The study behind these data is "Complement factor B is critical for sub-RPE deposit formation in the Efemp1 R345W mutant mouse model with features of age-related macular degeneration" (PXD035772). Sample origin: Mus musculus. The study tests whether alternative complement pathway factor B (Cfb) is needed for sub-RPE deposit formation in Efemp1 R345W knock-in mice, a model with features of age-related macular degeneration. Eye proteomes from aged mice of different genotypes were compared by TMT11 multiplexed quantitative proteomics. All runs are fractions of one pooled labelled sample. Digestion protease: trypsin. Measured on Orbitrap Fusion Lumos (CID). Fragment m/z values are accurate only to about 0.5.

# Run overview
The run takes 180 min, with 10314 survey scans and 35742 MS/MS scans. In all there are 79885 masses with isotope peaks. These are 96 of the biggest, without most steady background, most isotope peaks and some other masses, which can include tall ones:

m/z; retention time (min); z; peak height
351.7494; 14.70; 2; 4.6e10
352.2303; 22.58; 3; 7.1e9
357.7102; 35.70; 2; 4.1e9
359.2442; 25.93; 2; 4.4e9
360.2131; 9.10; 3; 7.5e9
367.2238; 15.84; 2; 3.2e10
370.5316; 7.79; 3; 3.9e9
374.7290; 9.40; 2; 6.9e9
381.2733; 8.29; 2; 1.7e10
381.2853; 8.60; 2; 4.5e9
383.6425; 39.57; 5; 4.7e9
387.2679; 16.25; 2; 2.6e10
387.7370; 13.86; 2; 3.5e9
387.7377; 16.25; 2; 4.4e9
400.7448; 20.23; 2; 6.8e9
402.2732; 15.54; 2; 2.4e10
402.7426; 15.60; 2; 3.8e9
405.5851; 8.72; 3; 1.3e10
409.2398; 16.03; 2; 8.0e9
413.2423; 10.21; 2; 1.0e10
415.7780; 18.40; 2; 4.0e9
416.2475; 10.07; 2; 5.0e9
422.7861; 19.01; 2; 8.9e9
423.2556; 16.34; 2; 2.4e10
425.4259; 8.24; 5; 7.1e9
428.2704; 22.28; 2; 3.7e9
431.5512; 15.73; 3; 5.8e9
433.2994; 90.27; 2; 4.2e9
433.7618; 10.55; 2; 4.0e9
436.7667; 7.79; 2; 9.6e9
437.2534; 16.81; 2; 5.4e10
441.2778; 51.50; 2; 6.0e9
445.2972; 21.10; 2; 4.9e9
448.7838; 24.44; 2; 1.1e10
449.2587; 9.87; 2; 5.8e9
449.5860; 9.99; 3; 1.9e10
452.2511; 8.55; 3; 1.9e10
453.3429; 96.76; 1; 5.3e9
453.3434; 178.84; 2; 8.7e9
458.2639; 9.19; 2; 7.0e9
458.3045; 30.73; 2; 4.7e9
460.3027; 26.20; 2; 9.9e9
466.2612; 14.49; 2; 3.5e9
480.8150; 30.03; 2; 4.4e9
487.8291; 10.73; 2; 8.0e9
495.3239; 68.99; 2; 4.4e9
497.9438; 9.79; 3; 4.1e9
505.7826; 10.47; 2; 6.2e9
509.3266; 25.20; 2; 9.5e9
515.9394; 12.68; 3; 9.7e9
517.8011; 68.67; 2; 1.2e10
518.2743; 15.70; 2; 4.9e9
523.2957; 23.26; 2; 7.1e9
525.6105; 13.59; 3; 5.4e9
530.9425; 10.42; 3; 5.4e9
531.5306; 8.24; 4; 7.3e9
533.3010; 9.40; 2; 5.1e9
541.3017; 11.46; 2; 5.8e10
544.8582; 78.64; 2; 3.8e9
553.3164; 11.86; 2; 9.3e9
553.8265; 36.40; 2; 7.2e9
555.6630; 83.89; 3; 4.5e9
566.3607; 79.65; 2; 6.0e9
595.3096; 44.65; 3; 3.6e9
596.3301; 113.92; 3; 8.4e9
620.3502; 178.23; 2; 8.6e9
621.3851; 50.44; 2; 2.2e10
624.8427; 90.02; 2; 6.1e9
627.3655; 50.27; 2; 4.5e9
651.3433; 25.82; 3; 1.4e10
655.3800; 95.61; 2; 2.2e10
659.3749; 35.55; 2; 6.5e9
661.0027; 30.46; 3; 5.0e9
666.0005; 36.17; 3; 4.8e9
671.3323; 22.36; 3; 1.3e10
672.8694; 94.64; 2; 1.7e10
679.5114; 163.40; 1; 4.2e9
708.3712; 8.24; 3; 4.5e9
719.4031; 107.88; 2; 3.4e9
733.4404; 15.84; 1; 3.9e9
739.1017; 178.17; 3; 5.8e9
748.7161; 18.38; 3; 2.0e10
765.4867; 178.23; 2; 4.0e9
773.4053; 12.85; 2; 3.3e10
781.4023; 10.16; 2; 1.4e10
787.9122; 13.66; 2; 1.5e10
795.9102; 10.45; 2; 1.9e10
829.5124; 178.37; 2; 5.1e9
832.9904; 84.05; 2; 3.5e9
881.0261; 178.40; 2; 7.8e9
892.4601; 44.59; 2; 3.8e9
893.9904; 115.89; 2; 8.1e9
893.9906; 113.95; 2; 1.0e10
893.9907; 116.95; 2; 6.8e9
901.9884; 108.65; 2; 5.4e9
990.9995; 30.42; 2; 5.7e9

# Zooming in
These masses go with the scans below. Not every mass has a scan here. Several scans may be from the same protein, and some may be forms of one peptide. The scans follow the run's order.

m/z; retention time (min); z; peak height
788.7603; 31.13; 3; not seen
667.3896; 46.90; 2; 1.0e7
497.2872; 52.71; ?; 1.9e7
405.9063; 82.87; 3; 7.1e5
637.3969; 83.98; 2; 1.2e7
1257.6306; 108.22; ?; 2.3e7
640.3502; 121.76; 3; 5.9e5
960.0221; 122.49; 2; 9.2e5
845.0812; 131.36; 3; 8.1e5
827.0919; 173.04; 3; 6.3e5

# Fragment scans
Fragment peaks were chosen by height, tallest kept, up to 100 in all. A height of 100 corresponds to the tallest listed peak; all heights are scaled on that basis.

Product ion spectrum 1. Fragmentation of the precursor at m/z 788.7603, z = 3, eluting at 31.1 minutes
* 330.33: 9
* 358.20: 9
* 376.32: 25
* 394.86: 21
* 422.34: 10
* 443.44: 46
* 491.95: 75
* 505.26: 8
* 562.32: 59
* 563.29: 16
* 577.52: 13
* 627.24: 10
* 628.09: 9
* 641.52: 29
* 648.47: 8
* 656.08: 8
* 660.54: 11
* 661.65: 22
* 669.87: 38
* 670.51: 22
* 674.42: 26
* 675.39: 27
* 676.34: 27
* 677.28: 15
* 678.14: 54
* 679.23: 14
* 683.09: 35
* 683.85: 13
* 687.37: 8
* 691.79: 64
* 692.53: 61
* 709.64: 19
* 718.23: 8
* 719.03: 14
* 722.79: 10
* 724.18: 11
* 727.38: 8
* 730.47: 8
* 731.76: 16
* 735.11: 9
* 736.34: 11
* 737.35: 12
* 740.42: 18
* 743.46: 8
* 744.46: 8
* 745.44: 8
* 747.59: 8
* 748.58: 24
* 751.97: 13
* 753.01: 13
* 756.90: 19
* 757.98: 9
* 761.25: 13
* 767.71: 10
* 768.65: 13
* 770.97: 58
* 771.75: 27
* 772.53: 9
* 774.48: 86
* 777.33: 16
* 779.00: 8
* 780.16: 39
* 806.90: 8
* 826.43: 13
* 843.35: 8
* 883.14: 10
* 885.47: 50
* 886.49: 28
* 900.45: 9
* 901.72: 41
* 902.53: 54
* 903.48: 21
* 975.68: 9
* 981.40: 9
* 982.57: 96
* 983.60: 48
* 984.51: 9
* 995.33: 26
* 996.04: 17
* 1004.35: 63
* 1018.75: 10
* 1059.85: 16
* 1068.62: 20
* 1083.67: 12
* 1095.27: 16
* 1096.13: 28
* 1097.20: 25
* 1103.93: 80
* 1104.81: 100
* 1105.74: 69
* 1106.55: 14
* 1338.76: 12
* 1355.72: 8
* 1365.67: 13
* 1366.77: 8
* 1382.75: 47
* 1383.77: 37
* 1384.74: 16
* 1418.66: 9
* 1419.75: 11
Annotation: 376.32 = y1 | 505.26 = y2 | 562.32 = y3 | 394.86 = y5^2 | 885.47 = y6 | 443.44 = y6^2 | 982.57 = y7 | 491.95 = y7^2 | 1083.67 = y8 | 883.14 = y14^2 | 975.68 = y16^2 | 1004.35 = y17^2 | 669.87 = y17^3 | 358.20 = b1 | 687.37 = b5 | 422.34 = b6^2 | 577.52 = b9^2 | 641.52 = b10^2 | 1382.75 = b11 | 691.79 = b11^2 | 740.42 = b12^2 | 826.43 = b6-NH3 | 683.09 = b11-H2O^2 | 780.16 = b13-H2O^2 | 330.33 = a1 | 563.29 = y3 isotope | 886.49 = y6 isotope | 983.60 = y7 isotope | 1383.77 = b11 isotope
Putative IDs:
1) [+229.1629]-QGANSRPVNQTPPPEGEK[+229.1629] (confidence 0.99)

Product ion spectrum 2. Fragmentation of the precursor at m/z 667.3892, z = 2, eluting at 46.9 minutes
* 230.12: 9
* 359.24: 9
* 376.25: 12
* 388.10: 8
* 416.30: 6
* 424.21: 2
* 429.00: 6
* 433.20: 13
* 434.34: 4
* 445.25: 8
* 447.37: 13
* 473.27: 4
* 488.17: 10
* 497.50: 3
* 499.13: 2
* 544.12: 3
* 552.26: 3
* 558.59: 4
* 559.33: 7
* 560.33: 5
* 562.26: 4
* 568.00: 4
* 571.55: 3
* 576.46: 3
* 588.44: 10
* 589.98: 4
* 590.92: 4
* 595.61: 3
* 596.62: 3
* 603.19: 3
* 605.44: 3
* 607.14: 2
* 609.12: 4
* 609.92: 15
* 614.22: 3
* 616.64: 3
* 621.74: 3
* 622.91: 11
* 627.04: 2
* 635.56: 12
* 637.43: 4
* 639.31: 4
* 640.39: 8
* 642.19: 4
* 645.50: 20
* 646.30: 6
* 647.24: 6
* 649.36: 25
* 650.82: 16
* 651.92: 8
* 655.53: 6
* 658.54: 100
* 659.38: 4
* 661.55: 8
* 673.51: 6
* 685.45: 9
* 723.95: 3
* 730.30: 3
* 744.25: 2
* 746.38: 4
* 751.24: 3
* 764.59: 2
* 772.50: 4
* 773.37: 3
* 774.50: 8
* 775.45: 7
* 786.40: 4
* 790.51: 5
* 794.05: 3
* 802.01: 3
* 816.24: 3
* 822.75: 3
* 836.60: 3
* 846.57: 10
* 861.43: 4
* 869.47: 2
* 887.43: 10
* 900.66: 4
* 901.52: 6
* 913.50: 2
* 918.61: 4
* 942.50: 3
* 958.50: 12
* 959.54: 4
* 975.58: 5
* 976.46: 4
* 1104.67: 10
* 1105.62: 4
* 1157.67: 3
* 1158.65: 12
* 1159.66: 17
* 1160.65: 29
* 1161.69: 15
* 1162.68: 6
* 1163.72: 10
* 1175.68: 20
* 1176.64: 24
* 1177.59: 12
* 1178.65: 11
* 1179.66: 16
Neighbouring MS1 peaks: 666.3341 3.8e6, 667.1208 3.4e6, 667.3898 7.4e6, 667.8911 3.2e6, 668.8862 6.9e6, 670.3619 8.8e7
Annotation: 376.25 = y1 | 447.37 = y2 | 661.55 = y4 | 846.57 = y6 | 975.58 = y7 | 359.24 = b1 | 488.17 = b2 | 559.33 = b3 | 774.50 = b5 | 887.43 = b6 | 958.50 = b7 | 869.47 = b6-H2O | 746.38 = a5 | 658.54 = p-H2O^2 | 959.54 = b7 isotope
Putative IDs:
1) [+229.1629]-EEANTIAK[+229.1629] (confidence 0.99)

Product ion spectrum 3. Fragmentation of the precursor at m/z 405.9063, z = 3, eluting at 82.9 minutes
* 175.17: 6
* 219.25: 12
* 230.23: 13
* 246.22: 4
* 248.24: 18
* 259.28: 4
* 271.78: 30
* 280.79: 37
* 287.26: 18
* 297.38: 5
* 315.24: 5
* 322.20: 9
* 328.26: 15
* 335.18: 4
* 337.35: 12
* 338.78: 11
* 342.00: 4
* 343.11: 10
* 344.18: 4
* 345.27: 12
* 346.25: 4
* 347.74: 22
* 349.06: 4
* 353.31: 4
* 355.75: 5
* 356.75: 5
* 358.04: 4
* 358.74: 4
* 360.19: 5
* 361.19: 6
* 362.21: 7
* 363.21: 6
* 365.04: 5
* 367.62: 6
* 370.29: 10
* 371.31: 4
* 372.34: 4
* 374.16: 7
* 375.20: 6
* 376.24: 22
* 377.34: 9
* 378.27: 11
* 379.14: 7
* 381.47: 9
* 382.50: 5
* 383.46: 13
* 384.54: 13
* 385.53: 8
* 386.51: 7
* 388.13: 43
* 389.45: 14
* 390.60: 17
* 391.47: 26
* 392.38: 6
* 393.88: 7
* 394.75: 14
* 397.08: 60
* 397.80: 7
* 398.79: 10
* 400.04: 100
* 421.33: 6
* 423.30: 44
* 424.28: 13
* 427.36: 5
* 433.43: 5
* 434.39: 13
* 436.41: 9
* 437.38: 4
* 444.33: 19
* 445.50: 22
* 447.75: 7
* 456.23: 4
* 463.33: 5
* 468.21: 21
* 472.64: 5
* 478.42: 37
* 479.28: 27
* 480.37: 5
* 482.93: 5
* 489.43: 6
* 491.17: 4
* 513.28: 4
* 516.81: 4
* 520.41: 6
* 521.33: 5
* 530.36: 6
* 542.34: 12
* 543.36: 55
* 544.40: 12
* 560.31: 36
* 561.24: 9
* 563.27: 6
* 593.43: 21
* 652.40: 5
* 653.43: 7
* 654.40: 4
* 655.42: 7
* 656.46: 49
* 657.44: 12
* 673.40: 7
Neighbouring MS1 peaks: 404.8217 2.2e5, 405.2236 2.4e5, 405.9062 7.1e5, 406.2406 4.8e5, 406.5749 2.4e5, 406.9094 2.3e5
Annotation: 175.17 = y1 | 322.20 = y2 | 423.30 = y3 | 560.31 = y4 | 280.79 = y4^2 | 673.40 = y5 | 337.35 = y5^2 | 436.41 = y7^2 | 345.27 = b1 | 444.33 = b2 | 543.36 = b3 | 656.46 = b4 | 397.08 = b5^2 | 400.04 = p-H2O^3 | 424.28 = y3 isotope | 544.40 = b3 isotope | 561.24 = y4 isotope | 657.44 = b4 isotope
Putative IDs:
1) [+229.1629]-DVVLHTFR (confidence 0.90)

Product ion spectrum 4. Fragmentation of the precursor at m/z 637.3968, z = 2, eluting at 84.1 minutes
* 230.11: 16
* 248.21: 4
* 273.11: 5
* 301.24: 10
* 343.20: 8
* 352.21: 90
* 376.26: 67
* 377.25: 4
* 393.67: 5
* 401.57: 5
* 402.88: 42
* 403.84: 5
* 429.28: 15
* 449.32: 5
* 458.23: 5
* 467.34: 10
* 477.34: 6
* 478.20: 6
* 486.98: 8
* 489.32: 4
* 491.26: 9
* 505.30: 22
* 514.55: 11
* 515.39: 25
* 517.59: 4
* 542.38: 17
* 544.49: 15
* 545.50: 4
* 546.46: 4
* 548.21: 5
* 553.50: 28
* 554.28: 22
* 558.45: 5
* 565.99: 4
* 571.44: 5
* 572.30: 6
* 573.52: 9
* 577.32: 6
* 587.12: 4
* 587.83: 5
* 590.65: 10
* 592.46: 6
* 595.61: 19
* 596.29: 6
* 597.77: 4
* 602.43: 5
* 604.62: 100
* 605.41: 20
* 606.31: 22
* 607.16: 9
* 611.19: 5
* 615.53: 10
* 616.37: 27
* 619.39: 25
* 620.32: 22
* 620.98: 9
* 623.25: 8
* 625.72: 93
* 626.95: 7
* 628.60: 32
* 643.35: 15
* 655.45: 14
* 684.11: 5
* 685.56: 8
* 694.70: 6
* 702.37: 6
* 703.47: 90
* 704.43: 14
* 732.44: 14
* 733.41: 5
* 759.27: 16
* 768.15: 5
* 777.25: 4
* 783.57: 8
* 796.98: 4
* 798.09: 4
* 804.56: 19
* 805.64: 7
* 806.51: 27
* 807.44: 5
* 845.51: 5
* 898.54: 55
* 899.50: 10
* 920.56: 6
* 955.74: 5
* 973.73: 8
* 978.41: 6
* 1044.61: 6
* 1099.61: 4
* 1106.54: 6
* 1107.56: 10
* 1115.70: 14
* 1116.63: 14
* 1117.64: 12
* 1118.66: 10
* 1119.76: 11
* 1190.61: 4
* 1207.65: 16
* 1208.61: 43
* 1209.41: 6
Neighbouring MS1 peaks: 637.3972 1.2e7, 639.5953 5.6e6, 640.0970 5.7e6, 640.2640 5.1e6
Annotation: 376.26 = y1 | 491.26 = y2 | 619.39 = y3 | 732.44 = y4 | 845.51 = y5 | 973.73 = y6 | 301.24 = b1 | 429.28 = b2 | 542.38 = b3 | 655.45 = b4 | 783.57 = b5 | 898.54 = b6 | 602.43 = y3-NH3 | 955.74 = y6-H2O | 273.11 = a1 | 514.55 = a3 | 628.60 = p-H2O^2 | 377.25 = y1 isotope | 733.41 = y4 isotope | 899.50 = b6 isotope
Putative IDs:
1) [+229.1629]-AQLIQDK[+229.1629] (confidence 0.99)

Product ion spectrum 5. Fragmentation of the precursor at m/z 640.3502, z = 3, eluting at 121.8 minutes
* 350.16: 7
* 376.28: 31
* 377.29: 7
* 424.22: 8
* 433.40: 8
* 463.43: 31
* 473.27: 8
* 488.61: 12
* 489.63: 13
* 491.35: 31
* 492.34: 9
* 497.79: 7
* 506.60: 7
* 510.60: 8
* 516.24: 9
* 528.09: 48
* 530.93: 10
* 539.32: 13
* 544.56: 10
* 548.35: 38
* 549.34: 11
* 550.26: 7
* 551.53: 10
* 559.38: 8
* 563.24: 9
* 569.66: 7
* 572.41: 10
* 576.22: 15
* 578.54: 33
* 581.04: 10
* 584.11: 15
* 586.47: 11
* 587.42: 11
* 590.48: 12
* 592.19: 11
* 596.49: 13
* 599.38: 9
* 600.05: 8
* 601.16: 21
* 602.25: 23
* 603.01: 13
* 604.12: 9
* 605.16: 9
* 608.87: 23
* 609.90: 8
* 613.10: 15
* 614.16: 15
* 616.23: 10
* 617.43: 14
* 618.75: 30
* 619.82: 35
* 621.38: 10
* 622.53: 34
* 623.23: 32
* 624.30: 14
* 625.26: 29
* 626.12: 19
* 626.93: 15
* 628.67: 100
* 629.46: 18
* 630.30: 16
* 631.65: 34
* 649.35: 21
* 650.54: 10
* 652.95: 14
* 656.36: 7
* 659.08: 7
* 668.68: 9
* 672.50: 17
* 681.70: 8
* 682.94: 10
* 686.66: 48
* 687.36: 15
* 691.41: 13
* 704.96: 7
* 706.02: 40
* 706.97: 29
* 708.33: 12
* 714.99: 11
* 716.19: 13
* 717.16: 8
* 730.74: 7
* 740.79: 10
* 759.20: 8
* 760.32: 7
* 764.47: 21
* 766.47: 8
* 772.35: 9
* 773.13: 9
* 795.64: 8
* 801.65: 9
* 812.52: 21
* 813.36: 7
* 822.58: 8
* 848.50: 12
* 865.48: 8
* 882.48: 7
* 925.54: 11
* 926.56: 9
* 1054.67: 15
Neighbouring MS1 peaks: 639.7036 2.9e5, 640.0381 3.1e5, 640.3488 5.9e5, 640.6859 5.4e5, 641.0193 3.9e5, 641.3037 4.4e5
Annotation: 376.28 = y1 | 491.35 = y2 | 548.35 = y3 | 649.35 = y4 | 764.47 = y5 | 865.48 = y6 | 433.40 = y6^2 | 497.79 = y7^2 | 473.27 = b3 | 812.52 = b6 | 925.54 = b7 | 463.43 = b7^2 | 1054.67 = b8 | 528.09 = b8^2 | 578.54 = b9^2 | 686.66 = b11^2 | 706.02 = b12-H2O^2 | 714.99 = b12^2 or y11-H2O^2 | 377.29 = y1 isotope | 492.34 = y2 isotope | 549.34 = y3 isotope | 650.54 = y4 isotope | 813.36 = b6 isotope
Putative IDs:
1) [+229.1629]-GVSEPLLETDTGDK[+229.1629] (confidence 0.99)

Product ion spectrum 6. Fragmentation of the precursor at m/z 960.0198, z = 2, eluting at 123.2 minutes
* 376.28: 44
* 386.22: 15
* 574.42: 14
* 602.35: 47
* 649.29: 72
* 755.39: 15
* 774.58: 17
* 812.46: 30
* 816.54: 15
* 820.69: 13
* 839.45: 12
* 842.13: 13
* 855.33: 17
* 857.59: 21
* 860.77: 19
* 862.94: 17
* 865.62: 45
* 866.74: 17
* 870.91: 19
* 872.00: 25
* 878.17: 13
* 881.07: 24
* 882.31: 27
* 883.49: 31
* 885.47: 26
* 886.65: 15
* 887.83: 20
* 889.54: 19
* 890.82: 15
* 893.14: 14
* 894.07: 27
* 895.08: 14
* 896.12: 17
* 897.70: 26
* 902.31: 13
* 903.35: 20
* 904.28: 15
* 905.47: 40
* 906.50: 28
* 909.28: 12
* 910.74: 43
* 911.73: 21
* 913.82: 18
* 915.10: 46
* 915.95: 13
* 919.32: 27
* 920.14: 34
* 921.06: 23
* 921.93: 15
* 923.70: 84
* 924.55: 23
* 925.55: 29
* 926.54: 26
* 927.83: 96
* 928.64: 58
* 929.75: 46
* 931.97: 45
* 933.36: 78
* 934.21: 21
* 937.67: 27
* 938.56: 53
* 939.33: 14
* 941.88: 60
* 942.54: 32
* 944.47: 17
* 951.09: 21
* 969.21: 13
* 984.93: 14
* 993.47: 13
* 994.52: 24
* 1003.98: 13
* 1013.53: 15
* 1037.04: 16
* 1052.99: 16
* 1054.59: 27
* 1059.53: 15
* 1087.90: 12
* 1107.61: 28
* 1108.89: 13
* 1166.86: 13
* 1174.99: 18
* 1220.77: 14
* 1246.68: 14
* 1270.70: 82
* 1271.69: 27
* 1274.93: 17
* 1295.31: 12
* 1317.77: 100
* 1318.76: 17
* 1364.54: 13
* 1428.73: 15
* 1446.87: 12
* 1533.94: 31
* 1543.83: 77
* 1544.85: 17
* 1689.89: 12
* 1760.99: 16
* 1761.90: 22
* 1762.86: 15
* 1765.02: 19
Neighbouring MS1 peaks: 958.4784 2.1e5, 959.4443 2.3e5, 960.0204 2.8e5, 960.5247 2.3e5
The same neutral mass as scan 5, in a different charge state. Shared peaks include that scan's b6, b7, b8, y1, y4 and y6.
Annotation: 376.28 = y1 | 649.29 = y4 | 865.62 = y6 | 994.52 = y7 | 1107.61 = y8 | 1220.77 = y9 | 1317.77 = y10 | 1446.87 = y11 | 1533.94 = y12 | 386.22 = b2 | 602.35 = b4 | 812.46 = b6 | 925.55 = b7 | 1054.59 = b8 | 1270.70 = b10 | 1428.73 = b12 | 1543.83 = b13 | 574.42 = a4 | 951.09 = p-H2O^2 | 866.74 = y6 isotope | 1271.69 = b10 isotope | 1318.76 = y10 isotope | 1544.85 = b13 isotope
Putative IDs:
1) [+229.1629]-GVSEPLLETDTGDK[+229.1629] (confidence 0.99)

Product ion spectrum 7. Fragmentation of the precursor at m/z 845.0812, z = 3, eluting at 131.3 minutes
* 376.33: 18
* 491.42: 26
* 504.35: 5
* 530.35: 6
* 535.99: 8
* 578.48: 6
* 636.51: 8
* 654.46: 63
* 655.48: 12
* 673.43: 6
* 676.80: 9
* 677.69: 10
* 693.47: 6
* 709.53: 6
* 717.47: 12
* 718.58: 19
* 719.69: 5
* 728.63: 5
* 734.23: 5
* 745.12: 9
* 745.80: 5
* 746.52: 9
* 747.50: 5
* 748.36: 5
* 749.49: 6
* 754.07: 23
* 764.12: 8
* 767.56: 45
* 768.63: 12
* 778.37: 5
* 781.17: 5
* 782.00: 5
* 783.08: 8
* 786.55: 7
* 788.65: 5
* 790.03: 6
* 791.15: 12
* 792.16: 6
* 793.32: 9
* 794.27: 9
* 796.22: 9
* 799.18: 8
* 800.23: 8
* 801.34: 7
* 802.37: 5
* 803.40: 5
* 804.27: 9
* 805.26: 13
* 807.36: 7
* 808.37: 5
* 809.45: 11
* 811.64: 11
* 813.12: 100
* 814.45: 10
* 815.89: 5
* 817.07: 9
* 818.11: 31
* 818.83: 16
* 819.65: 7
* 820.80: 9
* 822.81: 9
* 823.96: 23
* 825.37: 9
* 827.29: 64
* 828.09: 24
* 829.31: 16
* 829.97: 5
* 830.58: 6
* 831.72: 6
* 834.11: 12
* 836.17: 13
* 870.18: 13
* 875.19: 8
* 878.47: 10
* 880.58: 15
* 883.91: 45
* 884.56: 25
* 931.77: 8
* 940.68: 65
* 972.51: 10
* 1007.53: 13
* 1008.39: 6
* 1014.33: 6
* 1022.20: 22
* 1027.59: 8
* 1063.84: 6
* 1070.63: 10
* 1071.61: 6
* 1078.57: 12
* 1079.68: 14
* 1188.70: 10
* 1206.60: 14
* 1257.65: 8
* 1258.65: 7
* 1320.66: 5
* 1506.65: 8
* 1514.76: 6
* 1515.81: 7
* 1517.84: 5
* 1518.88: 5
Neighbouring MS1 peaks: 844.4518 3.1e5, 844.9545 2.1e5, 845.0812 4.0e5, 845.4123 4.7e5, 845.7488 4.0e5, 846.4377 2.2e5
Annotation: 376.33 = y1 | 491.42 = y2 | 654.46 = y3 | 767.56 = y4 | 880.58 = y5 | 1027.59 = y6 | 728.63 = y10^2 | 764.12 = y11^2 | 578.48 = b3 | 693.47 = b4 | 878.47 = b6 | 1007.53 = b7 | 1078.57 = b8 | 1206.60 = b9 | 1320.66 = b10 | 718.58 = b11^2 | 1506.65 = b12 | 754.07 = b12^2 | 827.29 = b13^2 | 883.91 = b14^2 | 940.68 = b15^2 | 1022.20 = b16^2 | 1079.68 = b17^2 | 636.51 = y3-H2O | 749.49 = y4-H2O | 745.12 = b12-H2O^2 | 875.19 = b14-H2O^2 | 1070.63 = b17-H2O^2 | 655.48 = y3 isotope | 768.63 = y4 isotope | 1008.39 = b7 isotope
Putative IDs:
1) [+229.1629]-GQYDGQEAQNDAM[+15.9949]ILYDK[+229.1629] (confidence 0.99)

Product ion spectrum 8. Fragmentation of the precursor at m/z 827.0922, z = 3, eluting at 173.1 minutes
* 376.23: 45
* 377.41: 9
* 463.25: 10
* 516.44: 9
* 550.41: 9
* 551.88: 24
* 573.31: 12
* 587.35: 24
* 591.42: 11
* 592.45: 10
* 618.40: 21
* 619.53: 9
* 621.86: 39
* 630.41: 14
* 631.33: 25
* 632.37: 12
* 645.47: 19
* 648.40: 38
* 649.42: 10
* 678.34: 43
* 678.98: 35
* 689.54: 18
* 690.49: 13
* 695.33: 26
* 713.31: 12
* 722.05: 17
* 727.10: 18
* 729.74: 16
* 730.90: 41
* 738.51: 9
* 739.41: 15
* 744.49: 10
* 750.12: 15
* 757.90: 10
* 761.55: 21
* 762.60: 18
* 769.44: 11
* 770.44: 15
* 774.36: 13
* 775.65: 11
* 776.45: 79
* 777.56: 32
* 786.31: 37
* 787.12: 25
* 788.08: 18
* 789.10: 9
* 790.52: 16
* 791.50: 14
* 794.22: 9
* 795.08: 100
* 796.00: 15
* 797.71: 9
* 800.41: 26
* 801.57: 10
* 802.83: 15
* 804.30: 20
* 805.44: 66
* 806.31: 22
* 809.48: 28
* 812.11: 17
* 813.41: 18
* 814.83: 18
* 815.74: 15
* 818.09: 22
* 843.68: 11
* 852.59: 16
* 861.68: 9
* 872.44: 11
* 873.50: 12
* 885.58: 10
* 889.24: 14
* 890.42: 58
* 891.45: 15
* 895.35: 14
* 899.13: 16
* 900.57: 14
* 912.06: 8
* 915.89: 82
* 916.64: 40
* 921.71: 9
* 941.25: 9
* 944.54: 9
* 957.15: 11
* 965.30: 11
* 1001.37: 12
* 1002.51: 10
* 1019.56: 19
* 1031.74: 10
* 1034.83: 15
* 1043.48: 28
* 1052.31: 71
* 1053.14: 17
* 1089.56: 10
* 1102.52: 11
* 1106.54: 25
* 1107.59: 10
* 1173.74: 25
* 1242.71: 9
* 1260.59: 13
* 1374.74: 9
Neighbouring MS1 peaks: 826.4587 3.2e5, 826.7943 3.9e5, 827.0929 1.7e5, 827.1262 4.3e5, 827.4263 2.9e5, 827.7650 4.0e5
Annotation: 376.23 = y1 | 463.25 = y2 | 550.41 = y3 | 776.45 = y5 | 890.42 = y6 | 1019.56 = y7 | 1106.54 = y8 | 689.54 = y11^2 | 805.44 = b5 | 1102.52 = b8 | 587.35 = b9^2 | 1260.59 = b10 | 730.90 = b12^2 | 852.59 = b14^2 | 1052.31 = b18^2 | 872.44 = y6-H2O | 1089.56 = y8-NH3 | 621.86 = b10-H2O^2 | 678.34 = b11-H2O^2 | 786.31 = b13-H2O^2 | 377.41 = y1 isotope | 777.56 = y5 isotope | 806.31 = b5 isotope | 891.45 = y6 isotope | 1107.59 = y8 isotope
Putative IDs:
1) [+229.1629]-AEDFLPEAASLSENPESSK[+229.1629] (confidence 0.99)

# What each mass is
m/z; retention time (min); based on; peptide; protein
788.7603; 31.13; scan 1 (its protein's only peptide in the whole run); [+229.1629]-QGANSRPVNQTPPPEGEK[+229.1629]; Ngfr (rests on one peptide)
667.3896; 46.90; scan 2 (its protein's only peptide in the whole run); [+229.1629]-EEANTIAK[+229.1629]; Ctdsp2 (rests on one peptide)
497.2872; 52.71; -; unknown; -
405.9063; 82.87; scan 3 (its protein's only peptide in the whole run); [+229.1629]-DVVLHTFR; Hdhd3 (rests on one peptide)
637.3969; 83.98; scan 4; [+229.1629]-AQLIQDK[+229.1629]; Stxbp1
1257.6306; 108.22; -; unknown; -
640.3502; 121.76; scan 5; [+229.1629]-GVSEPLLETDTGDK[+229.1629]; Man2b1
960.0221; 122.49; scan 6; [+229.1629]-GVSEPLLETDTGDK[+229.1629]; Man2b1
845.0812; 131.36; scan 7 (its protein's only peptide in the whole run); [+229.1629]-GQYDGQEAQNDAM[+15.9949]ILYDK[+229.1629]; Akap10 (rests on one peptide)
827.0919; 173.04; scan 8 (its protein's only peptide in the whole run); [+229.1629]-AEDFLPEAASLSENPESSK[+229.1629]; Bltp3b (rests on one peptide)